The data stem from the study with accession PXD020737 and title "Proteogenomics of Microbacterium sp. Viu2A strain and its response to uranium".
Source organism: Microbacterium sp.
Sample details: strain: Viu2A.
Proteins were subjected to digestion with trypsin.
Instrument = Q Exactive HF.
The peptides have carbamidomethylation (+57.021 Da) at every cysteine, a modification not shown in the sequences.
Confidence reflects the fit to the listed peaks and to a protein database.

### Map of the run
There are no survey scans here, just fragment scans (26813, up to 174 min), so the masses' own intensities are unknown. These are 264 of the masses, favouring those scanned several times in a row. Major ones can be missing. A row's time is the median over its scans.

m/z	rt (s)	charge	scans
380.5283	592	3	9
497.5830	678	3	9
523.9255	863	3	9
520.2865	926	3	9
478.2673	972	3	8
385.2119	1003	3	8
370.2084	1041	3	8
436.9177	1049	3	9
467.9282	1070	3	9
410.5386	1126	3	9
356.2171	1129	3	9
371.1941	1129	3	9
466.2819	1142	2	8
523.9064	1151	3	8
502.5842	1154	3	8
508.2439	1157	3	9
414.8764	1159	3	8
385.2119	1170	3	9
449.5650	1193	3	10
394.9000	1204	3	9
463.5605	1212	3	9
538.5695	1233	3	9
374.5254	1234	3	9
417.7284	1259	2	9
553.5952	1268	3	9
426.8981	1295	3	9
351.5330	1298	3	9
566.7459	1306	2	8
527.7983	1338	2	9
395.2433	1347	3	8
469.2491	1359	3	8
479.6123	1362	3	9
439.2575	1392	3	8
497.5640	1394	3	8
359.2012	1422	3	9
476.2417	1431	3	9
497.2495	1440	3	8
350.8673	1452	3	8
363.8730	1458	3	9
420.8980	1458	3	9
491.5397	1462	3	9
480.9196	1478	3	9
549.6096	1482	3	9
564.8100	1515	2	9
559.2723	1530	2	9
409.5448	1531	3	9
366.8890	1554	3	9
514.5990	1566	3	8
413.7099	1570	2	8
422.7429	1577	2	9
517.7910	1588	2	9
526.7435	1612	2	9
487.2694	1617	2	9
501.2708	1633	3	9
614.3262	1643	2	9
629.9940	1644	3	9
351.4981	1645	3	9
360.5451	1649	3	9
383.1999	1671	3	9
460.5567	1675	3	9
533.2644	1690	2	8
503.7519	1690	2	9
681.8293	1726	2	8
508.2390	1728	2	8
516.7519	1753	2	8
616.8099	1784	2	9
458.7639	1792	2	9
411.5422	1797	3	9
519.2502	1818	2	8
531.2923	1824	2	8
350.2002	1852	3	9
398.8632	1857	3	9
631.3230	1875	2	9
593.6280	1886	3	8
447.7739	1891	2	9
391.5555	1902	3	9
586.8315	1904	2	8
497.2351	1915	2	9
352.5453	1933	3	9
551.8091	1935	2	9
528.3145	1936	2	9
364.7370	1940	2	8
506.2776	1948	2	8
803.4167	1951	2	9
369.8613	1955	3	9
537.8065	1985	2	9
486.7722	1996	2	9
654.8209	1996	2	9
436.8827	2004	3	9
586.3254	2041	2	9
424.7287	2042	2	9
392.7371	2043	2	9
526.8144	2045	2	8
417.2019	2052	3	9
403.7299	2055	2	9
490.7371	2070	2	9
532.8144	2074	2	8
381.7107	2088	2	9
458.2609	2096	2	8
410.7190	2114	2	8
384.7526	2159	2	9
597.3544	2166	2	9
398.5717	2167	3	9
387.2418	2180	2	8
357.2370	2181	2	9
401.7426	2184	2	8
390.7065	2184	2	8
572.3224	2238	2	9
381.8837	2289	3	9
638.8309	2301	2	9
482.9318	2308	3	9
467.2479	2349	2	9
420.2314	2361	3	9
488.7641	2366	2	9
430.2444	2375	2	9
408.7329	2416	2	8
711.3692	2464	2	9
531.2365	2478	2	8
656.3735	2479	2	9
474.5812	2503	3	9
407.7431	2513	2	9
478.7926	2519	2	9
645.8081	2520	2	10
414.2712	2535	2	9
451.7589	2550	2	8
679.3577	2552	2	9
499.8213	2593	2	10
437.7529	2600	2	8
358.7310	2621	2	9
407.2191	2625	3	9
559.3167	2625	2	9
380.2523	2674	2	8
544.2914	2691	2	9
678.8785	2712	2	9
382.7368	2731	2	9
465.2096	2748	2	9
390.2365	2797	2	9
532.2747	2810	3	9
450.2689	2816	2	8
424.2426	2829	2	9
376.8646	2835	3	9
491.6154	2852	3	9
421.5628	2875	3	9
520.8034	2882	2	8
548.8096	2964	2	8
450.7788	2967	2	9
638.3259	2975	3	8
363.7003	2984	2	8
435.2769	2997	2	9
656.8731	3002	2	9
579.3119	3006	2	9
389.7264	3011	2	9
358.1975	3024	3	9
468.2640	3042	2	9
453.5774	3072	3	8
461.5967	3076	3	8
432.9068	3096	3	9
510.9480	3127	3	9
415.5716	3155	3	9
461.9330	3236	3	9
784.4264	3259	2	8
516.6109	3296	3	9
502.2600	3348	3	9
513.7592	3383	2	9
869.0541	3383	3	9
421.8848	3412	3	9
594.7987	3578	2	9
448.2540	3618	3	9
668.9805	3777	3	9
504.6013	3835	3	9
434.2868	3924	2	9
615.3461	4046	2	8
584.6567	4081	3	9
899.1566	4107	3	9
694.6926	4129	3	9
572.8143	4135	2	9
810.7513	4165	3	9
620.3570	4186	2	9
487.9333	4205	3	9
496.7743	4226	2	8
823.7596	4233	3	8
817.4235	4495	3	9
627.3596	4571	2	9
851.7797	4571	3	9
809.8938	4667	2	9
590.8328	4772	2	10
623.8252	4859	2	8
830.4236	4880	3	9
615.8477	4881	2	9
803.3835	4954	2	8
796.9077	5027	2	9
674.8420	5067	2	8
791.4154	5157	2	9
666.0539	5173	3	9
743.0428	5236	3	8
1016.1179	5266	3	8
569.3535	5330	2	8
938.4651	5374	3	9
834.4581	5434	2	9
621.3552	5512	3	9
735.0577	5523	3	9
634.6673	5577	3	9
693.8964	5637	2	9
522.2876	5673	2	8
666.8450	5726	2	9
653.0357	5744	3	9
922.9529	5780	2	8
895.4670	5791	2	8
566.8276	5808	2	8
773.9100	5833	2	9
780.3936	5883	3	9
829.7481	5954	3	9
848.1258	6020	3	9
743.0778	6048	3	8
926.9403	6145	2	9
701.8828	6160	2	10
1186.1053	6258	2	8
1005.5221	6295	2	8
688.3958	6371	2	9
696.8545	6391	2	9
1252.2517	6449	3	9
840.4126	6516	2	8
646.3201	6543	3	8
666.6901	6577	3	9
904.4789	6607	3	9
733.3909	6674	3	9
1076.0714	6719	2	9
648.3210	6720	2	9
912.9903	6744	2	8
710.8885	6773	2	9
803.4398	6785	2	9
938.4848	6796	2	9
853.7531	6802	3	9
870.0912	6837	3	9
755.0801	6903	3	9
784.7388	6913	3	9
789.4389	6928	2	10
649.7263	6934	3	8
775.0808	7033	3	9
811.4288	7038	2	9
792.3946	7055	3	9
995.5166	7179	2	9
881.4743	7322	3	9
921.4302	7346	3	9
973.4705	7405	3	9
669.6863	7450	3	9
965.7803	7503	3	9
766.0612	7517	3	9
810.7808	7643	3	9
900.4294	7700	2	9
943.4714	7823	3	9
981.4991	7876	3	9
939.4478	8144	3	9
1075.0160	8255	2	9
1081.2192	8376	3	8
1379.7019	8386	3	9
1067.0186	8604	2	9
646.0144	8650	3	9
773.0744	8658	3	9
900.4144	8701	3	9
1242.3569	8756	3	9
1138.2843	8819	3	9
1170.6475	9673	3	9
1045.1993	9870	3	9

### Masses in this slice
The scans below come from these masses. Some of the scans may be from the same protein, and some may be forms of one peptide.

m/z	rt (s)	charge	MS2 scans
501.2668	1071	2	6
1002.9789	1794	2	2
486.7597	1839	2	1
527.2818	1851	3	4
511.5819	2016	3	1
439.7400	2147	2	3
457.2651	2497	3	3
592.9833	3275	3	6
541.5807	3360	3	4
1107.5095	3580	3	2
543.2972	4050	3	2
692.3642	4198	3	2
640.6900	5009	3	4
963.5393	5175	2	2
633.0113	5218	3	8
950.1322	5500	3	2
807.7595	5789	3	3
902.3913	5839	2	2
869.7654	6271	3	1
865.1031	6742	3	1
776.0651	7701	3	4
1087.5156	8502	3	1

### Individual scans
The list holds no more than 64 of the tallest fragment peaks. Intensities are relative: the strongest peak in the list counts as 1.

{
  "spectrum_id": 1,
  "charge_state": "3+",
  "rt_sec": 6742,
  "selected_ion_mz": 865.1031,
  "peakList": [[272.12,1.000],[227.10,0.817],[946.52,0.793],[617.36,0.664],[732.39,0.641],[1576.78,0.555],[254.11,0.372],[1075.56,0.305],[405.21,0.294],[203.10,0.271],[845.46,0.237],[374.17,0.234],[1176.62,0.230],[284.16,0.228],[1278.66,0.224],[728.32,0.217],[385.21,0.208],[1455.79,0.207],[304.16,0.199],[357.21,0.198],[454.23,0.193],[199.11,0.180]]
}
Ions assigned: [(304.16, "y2 +ER"), (405.21, "y3 +T"), (617.36, "y5 +LV"), (732.39, "y6 +D"), (946.52, "y8 +TI"), (1075.56, "y9 +E"), (1176.62, "y10 +T"), (203.10, "b2 +TT"), (272.12, "b3-18"), (385.21, "b4-18"), (199.11, "int(PE-28)"), (227.10, "int(PE)"), (374.17, "int(PEF)"), (454.23, "int(PAGEV)")]
Sequences that fit: {"TTSLPEFPAGEVSTTETIDLVTER": 0.90}

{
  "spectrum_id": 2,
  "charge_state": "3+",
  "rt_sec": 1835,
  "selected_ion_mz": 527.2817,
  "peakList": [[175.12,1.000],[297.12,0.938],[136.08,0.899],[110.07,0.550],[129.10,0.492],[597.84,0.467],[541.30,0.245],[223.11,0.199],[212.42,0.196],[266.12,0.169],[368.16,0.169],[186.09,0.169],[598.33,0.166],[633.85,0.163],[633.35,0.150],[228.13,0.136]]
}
Ions assigned: [(175.12, "y1 +R"), (541.30, "y9^2"), (597.84, "y10^2 +I"), (633.35, "y11^2 +A"), (297.12, "b4-18"), (368.16, "b5-18"), (110.07, "imm(H)"), (633.85, "y11^2 isotope")]
Sequences that fit: {"DAAGAIVALEHSRNR": 0.90, "EGQAIGAHVTLRGDR": 0.05}

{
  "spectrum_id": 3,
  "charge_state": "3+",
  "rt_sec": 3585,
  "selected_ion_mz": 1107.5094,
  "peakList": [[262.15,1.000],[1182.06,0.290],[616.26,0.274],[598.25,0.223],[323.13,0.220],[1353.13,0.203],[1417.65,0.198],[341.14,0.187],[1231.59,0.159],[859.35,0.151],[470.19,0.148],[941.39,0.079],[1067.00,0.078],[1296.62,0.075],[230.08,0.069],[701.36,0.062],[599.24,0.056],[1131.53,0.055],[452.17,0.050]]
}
Ions assigned: [(262.15, "y2 +SR"), (701.36, "y6"), (1231.59, "y11"), (1067.00, "y22^2"), (1131.53, "y23^2 +E"), (1182.06, "y24^2 +T"), (1353.13, "y27^2 +NEV"), (1417.65, "y28^2 +E"), (616.26, "b5"), (859.35, "b7 +NE"), (470.19, "b4-17"), (598.25, "b5-18"), (599.24, "b5-17"), (941.39, "b8-17"), (230.08, "int(DN)")]
Sequences that fit: {"(ac)-SDNKENEVTEAAAATSETAAGTTQAEPARDSR": 0.90}

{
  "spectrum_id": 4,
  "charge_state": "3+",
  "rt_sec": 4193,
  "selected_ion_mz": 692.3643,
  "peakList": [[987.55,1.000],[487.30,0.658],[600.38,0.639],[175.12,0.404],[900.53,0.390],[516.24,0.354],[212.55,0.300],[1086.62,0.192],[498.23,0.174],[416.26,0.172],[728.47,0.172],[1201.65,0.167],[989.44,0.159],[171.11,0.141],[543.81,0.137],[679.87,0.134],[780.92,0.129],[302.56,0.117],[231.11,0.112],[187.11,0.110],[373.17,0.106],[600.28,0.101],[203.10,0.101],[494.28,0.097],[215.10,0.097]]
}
Ions assigned: [(175.12, "y1 +R"), (416.26, "y3 +LQ"), (487.30, "y4 +A"), (600.38, "y5 +I"), (728.47, "y6 +K"), (900.53, "y8 +GD"), (987.55, "y9 +S"), (494.28, "y9^2"), (1086.62, "y10 +V"), (543.81, "y10^2"), (1201.65, "y11 +D"), (516.24, "b4"), (989.44, "b9"), (498.23, "b4-18"), (231.11, "a2"), (187.11, "int(VS)"), (203.10, "int(TT)"), (215.10, "int(VD)"), (373.17, "int(TGVD)")]
Sequences that fit: {"(pyro)-QFKETTGVDVSGDKIALQR": 0.99}

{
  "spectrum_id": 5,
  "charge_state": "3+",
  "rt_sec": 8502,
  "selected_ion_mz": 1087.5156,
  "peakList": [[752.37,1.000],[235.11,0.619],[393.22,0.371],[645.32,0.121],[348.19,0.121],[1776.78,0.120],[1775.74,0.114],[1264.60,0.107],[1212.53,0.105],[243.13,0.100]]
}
Ions assigned: [(393.22, "y3 +AFR"), (752.37, "y6 +PFD"), (1212.53, "y10"), (235.11, "b2 +AY"), (348.19, "b3 +L"), (243.13, "int(LE)")]
Sequences that fit: {"AYLESVAPDLLERVEAYEDETDPFDAFR": 0.60}

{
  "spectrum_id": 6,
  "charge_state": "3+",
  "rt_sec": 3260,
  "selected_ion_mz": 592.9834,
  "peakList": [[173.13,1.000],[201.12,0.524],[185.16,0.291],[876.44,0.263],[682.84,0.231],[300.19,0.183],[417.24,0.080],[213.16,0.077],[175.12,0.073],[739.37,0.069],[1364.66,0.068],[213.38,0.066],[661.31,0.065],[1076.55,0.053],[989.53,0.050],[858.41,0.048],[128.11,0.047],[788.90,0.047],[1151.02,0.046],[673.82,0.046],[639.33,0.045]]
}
Ions assigned: [(175.12, "y1 +R"), (417.24, "y3 +IE"), (661.31, "y5 +ED"), (876.44, "y7 +SK"), (989.53, "y8 +L"), (1076.55, "y9 +S"), (639.33, "y12^2 +GGS"), (1364.66, "y13 +S"), (682.84, "y13^2"), (739.37, "y14^2 +I"), (788.90, "y15^2 +V"), (201.12, "b2 +SI"), (300.19, "b3 +V"), (673.82, "y13-18^2"), (173.13, "a2"), (185.16, "int(IV-28)"), (213.16, "int(IV)")]
Sequences that fit: {"SIVISGGSSLSKEDIER": 0.99}

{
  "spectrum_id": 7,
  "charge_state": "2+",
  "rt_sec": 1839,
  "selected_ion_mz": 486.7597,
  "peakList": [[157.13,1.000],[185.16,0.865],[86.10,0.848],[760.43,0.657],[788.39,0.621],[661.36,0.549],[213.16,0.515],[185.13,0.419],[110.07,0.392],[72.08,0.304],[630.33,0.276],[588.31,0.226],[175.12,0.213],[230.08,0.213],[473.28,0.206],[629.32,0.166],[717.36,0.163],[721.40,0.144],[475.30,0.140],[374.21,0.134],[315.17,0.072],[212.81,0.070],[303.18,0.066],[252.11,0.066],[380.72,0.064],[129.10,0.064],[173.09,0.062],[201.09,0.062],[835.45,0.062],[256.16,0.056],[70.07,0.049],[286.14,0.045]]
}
Ions assigned: [(175.12, "y1 +R"), (303.18, "y3 +AG"), (374.21, "y4 +A"), (473.28, "y5 +V"), (588.31, "y6 +D"), (717.36, "y7 +E"), (788.39, "y8 +A"), (185.13, "b2 +AI"), (256.16, "b3 +A"), (157.13, "a2"), (173.09, "int(AE-28)"), (201.09, "int(AE)"), (286.14, "int(DVA)"), (72.08, "imm(V)"), (86.10, "imm(L/I)")]
Sequences that fit: {"AIAEDVAAGR": 0.99}

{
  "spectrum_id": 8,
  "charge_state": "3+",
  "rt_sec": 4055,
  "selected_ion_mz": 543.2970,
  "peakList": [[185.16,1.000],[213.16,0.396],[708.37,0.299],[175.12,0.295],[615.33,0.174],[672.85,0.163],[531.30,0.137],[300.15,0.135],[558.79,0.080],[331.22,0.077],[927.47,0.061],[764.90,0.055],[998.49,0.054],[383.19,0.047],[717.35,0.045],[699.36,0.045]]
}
Ions assigned: [(175.12, "y1 +R"), (331.22, "y2 +R"), (531.30, "y4 +AE"), (717.35, "y6 +AD"), (558.79, "y11^2"), (615.33, "y12^2 +L"), (672.85, "y13^2 +D"), (708.37, "y14^2 +A"), (764.90, "y15^2 +L"), (213.16, "b2 +VL"), (699.36, "y6-18"), (927.47, "y9-17"), (998.49, "y10-17"), (185.16, "a2"), (300.15, "int(LAD)")]
Sequences that fit: {"VLADLTAGAVADAERR": 0.99}

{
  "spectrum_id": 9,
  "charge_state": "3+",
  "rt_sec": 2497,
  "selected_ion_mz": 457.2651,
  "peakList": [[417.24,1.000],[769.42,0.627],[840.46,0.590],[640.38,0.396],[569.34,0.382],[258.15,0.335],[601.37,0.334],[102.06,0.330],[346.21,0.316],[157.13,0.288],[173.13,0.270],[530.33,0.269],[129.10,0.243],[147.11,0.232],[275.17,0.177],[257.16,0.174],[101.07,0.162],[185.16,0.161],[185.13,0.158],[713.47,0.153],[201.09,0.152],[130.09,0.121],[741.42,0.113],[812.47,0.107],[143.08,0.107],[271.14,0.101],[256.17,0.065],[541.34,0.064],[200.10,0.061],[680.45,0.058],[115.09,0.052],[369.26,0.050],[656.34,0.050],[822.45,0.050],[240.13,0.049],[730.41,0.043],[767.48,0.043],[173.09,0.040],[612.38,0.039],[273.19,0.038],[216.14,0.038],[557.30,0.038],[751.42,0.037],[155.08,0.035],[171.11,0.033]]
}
Ions assigned: [(147.11, "y1 +K"), (275.17, "y2 +Q"), (346.21, "y3 +A"), (417.24, "y4 +A"), (530.33, "y5 +I"), (601.37, "y6 +A"), (730.41, "y7 +E"), (369.26, "b3 +LVR"), (569.34, "b5 +AE"), (640.38, "b6 +A"), (769.42, "b7 +E"), (840.46, "b8 +A"), (129.10, "y1-18"), (130.09, "y1-17"), (257.16, "y2-18"), (258.15, "y2-17"), (751.42, "b7-18"), (822.45, "b8-18"), (185.16, "a2"), (612.38, "a6"), (741.42, "a7"), (115.09, "int(AA-28)"), (143.08, "int(AA)"), (157.13, "int(AI-28)"), (173.09, "int(AE-28)"), (185.13, "int(AI)"), (200.10, "int(AQ)"), (201.09, "int(AE)"), (256.17, "int(AIA)"), (271.14, "int(AAQ)"), (101.07, "imm(Q)"), (102.06, "imm(E)")]
Sequences that fit: {"LVRAEAEAIAAQK": 0.99}

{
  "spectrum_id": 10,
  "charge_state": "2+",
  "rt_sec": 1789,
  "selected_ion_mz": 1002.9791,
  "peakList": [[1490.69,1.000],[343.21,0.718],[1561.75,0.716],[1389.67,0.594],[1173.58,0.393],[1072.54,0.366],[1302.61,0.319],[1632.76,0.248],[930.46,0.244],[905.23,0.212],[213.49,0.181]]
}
Ions assigned: [(343.21, "y3 +PAR"), (930.46, "y9"), (1072.54, "y11 +AA"), (1173.58, "y12 +T"), (1302.61, "y13 +E"), (1389.67, "y14 +S"), (1490.69, "y15 +T"), (1561.75, "y16 +A"), (1632.76, "y17 +A")]
Sequences that fit: {"TEAAAATSETAAGTTQAEPAR": 0.90}

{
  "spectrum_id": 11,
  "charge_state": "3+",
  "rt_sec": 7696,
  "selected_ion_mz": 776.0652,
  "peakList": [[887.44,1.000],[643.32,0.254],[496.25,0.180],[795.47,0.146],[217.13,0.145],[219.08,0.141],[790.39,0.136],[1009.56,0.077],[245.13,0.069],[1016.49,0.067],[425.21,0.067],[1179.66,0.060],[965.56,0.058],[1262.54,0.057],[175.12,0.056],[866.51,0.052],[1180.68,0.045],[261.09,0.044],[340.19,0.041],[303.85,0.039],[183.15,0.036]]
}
Ions assigned: [(175.12, "y1 +R"), (425.21, "y3 +SY"), (496.25, "y4 +A"), (643.32, "y5 +F"), (790.39, "y6 +F"), (887.44, "y7 +P"), (1016.49, "y8 +E"), (1262.54, "y10 +DM"), (866.51, "b8"), (965.56, "b9 +V"), (1179.66, "b11 +VD"), (217.13, "int(PF-28)"), (245.13, "int(PF)"), (261.09, "int(ME)")]
Sequences that fit: {"GLPLEKDLVVDMEPFFASYR": 0.99}

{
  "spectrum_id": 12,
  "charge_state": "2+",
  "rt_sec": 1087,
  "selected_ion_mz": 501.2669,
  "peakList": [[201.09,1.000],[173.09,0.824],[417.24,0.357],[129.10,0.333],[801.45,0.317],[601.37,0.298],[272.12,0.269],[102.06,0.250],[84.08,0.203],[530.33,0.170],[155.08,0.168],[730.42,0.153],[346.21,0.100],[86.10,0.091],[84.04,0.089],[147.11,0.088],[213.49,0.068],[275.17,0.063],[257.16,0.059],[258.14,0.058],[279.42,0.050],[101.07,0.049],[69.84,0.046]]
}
Relative to scan 9, this peptide measures about 368.25 Da lighter. The peaks in common include that scan's y1, y2, y3, y4, y5, y6 and y7. Shifted by that mass: that scan's b5 to 201.09 (b2 here), b6 to 272.12 (b3 here).
Ions assigned: [(147.11, "y1 +K"), (275.17, "y2 +Q"), (346.21, "y3 +A"), (417.24, "y4 +A"), (530.33, "y5 +I"), (601.37, "y6 +A"), (730.42, "y7 +E"), (801.45, "y8 +A"), (201.09, "b2 +AE"), (272.12, "b3 +A"), (129.10, "y1-18"), (257.16, "y2-18"), (258.14, "y2-17"), (173.09, "a2"), (84.04, "imm(E-18)"), (84.08, "imm(K-17)"), (86.10, "imm(L/I)"), (101.07, "imm(Q)"), (102.06, "imm(E)")]
Sequences that fit: {"AEAEAIAAQK": 0.99}

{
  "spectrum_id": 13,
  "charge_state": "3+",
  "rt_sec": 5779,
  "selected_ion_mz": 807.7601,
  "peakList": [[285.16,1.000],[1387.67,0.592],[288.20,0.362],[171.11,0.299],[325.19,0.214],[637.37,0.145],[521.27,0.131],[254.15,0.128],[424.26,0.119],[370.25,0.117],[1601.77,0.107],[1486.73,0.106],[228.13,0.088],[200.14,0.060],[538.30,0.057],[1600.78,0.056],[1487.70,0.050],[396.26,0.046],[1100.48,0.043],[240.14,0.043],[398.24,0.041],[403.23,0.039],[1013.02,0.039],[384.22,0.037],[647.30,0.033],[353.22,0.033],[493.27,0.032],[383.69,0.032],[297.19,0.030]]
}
Ions assigned: [(288.20, "y2 +LR"), (403.23, "y3 +D"), (647.30, "y5 +ED"), (1387.67, "y12"), (1486.73, "y13 +V"), (1600.78, "y14 +N"), (171.11, "b2 +GI"), (285.16, "b3 +N"), (398.24, "b4 +L"), (370.25, "a4"), (200.14, "int(IN-28)"), (228.13, "int(IN)"), (254.15, "int(PGV)"), (325.19, "int(NLP)"), (384.22, "int(VAVN)"), (424.26, "int(PGVAV)"), (538.30, "int(PGVAVN)"), (1601.77, "y14 isotope")]
Sequences that fit: {"GINLPGVAVNVPALSEKDEDDLR": 0.90}

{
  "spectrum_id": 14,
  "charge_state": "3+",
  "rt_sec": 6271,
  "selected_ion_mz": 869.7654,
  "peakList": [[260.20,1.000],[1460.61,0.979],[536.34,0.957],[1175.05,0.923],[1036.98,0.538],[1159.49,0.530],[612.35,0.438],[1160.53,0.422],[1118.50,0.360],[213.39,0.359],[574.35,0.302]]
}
Ions assigned: [(260.20, "y2 +IK"), (536.34, "y4 +YL"), (1159.49, "b12"), (1460.61, "b14 +WD")]
Sequences that fit: {"STAGDNRLGGDDWDQRLVDYLIK": 0.60}

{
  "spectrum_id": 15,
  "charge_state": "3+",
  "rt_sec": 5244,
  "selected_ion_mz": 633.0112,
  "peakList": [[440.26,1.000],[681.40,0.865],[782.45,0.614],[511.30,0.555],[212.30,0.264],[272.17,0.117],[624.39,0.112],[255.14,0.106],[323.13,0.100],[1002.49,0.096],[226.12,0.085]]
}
Ions assigned: [(272.17, "y2 +PR"), (440.26, "y4 +PA"), (511.30, "y5 +A"), (624.39, "y6 +I"), (681.40, "y7 +G"), (782.45, "y8 +T"), (1002.49, "b9"), (255.14, "y2-17")]
Sequences that fit: {"DNKPLGTFELTGIAPAPR": 0.90}

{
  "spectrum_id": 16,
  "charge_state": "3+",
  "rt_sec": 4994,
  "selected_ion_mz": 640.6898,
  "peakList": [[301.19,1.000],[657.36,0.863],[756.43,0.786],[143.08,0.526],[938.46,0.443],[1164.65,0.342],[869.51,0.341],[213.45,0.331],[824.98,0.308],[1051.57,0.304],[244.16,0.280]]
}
Ions assigned: [(244.16, "y2 +PK"), (301.19, "y3 +G"), (657.36, "y6 +DLQ"), (756.43, "y7 +V"), (869.51, "y8 +L"), (824.98, "y16^2"), (143.08, "b2 +AA"), (938.46, "b10"), (1051.57, "b11 +I"), (1164.65, "b12 +L")]
Sequences that fit: {"AAEDAGRPVAILVDLQGPK": 0.90}

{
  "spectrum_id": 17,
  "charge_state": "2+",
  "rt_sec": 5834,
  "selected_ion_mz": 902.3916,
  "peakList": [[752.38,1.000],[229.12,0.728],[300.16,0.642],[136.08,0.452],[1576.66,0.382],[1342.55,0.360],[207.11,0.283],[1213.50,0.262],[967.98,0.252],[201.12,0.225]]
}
Ions assigned: [(752.38, "y6"), (229.12, "b2 +VE"), (300.16, "b3 +A"), (201.12, "a2"), (136.08, "imm(Y)")]
Sequences that fit: {"VEAYEDETDPFDAFR": 0.60}

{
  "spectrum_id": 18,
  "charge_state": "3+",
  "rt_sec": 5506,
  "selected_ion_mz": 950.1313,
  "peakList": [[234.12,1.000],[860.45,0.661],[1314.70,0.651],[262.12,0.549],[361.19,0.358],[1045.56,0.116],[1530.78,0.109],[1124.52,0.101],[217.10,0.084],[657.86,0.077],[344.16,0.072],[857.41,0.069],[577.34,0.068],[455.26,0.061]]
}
Ions assigned: [(577.34, "y5"), (860.45, "y8 +PGE"), (1045.56, "y10 +GK"), (1314.70, "y13 +PAT"), (657.86, "y13^2"), (1530.78, "y15 +TD"), (262.12, "b2 +NF"), (361.19, "b3 +V"), (344.16, "b3-17"), (857.41, "b9-18"), (234.12, "a2"), (455.26, "int(PATGK)")]
Sequences that fit: {"NFVGLADGTQEWTDPATGKPGEGPLYK": 0.90}

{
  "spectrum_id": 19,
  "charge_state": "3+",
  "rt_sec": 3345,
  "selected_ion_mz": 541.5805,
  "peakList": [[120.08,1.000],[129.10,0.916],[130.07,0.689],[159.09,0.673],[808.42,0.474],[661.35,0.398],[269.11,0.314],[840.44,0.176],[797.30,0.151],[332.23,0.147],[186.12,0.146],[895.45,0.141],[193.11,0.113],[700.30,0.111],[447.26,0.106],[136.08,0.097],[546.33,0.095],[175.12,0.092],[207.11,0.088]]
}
Ions assigned: [(332.23, "y3 +GKK"), (447.26, "y4 +D"), (546.33, "y5 +V"), (661.35, "y6 +D"), (808.42, "y7 +F"), (895.45, "y8 +S"), (269.11, "b2 +HM"), (129.10, "y1-18"), (797.30, "b7-18"), (186.12, "int(GK)"), (120.08, "imm(F)"), (159.09, "imm(W)")]
Sequences that fit: {"HMGTDWSFDVDGKK": 0.99}

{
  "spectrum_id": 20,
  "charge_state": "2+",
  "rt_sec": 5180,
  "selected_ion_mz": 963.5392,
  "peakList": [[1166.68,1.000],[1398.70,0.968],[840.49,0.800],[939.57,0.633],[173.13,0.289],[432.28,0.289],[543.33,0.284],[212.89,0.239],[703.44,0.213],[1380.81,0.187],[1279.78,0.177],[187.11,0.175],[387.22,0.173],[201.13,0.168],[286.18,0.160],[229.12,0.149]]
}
Ions assigned: [(432.28, "y4"), (703.44, "y7 +ATV"), (840.49, "y8 +H"), (939.57, "y9 +V"), (1166.68, "y11 +NI"), (1279.78, "y12 +I"), (1380.81, "y13 +T"), (201.13, "b2 +SL"), (173.13, "a2"), (286.18, "int(TAL)")]
Sequences that fit: {"SLGSSNTINIVHATVTALK": 0.90}

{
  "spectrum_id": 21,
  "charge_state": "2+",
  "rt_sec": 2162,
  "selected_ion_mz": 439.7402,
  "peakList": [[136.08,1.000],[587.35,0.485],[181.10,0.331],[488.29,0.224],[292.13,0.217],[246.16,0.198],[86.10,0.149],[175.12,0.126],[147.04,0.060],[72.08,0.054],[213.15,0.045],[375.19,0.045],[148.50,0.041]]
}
Ions assigned: [(175.12, "y1 +R"), (246.16, "y2 +A"), (375.19, "y3 +E"), (488.29, "y4 +L"), (587.35, "y5 +V"), (292.13, "b2 +YQ"), (72.08, "imm(V)"), (86.10, "imm(L/I)"), (136.08, "imm(Y)")]
Sequences that fit: {"YQVLEAR": 0.99}

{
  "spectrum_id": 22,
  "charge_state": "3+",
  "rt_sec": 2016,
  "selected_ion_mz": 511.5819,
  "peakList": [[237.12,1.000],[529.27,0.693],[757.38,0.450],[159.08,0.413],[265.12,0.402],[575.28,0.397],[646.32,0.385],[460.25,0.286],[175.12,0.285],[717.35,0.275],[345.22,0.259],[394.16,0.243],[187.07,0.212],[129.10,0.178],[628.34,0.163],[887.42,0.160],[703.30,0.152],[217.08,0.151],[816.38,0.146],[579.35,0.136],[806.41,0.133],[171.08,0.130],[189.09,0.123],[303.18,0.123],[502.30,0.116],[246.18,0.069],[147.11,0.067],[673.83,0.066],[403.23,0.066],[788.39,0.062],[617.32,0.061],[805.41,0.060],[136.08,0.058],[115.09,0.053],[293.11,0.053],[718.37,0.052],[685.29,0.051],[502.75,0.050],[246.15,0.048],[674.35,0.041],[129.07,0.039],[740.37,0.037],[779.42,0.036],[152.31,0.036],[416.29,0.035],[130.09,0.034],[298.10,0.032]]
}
Ions assigned: [(175.12, "y1 +R"), (246.15, "y2 +A"), (345.22, "y3 +V"), (460.25, "y4 +D"), (575.28, "y5 +D"), (646.32, "y6 +A"), (717.35, "y7 +A"), (673.83, "y13^2"), (187.07, "b2 +DA"), (703.30, "b7"), (816.38, "b8 +L"), (887.42, "b9 +A"), (685.29, "b7-18"), (159.08, "a2"), (788.39, "a8")]
Sequences that fit: {"DATGRDSLAADDVAR": 0.99}

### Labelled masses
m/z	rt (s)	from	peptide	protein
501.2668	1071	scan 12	AEAEAIAAQK	rpsE
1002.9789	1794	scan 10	TEAAAATSETAAGTTQAEPAR	rpsE
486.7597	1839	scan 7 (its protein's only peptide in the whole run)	AIAEDVAAGR	Isoprenyl transferase (A0AAJ5VDY4) (rests on one peptide)
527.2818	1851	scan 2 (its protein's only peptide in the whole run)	DAAGAIVALEHSRNR	Type IV secretion protein Rhs (A0A147F3R2) (rests on one peptide)
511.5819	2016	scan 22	DATGRDSLAADDVAR	3-keto-5-aminohexanoate cleavage protein (A0AAJ5VBM7)
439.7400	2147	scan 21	YQVLEAR	trpC1
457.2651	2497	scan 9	LVRAEAEAIAAQK	rpsE
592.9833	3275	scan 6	SIVISGGSSLSKEDIER	dnaK
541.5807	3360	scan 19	HMGTDWSFDVDGKK	dnaK
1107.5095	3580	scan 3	(ac)-SDNKENEVTEAAAATSETAAGTTQAEPARDSR	rpsE
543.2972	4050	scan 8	VLADLTAGAVADAERR	trpC1
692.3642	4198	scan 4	(pyro)-QFKETTGVDVSGDKIALQR	dnaK
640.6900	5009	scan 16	AAEDAGRPVAILVDLQGPK	pyk
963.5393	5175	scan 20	SLGSSNTINIVHATVTALK	rpsE
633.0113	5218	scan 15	DNKPLGTFELTGIAPAPR	dnaK
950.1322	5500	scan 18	NFVGLADGTQEWTDPATGKPGEGPLYK	Peptidyl-prolyl cis-trans isomerase (A0A4Y4B4N0)
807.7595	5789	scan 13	GINLPGVAVNVPALSEKDEDDLR	pyk
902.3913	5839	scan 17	VEAYEDETDPFDAFR (uncertain)	Ribonuclease E (A0AAD3X5V5), if the peptide is right
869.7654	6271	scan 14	STAGDNRLGGDDWDQRLVDYLIK (uncertain)	dnaK, if the peptide is right
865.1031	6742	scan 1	TTSLPEFPAGEVSTTETIDLVTER	DNA starvation/stationary phase protection protein (A0AAD3X3Y5)
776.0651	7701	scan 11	GLPLEKDLVVDMEPFFASYR	Succinate dehydrogenase iron-sulfur subunit (A0ACD4B9V7)
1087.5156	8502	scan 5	AYLESVAPDLLERVEAYEDETDPFDAFR (uncertain)	Ribonuclease E (A0AAD3X5V5), if the peptide is right

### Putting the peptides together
- Scans 3, 9, 10, 12 and 20: 5 peptides of Small ribosomal subunit protein uS5 (rpsE, A0A4Y4B1K9, Microbacterium maritypicum). These scans cover residues 2-33, 176-194 and 218-230 of its 233 residues.
- Scans 4, 6, 15 and 19: 4 peptides of Molecular chaperone DnaK (dnaK, A0ACD4B5A9, Microbacterium maritypicum). These scans cover residues 72-85, 219-237, 426-443 and 474-490 of its 621 residues. Scan 14 may belong here too.
- Scans 8 and 21: 2 peptides of indole-3-glycerol-phosphate synthase (trpC1, A0A4Y4B577, Microbacterium maritypicum). These scans cover residues 2-17 and 123-129 of its 257 residues.
- Scans 13 and 16: 2 peptides of Pyruvate kinase (pyk, A0AAD4A091, Microbacterium maritypicum). These scans cover residues 53-71 and 155-177 of its 482 residues.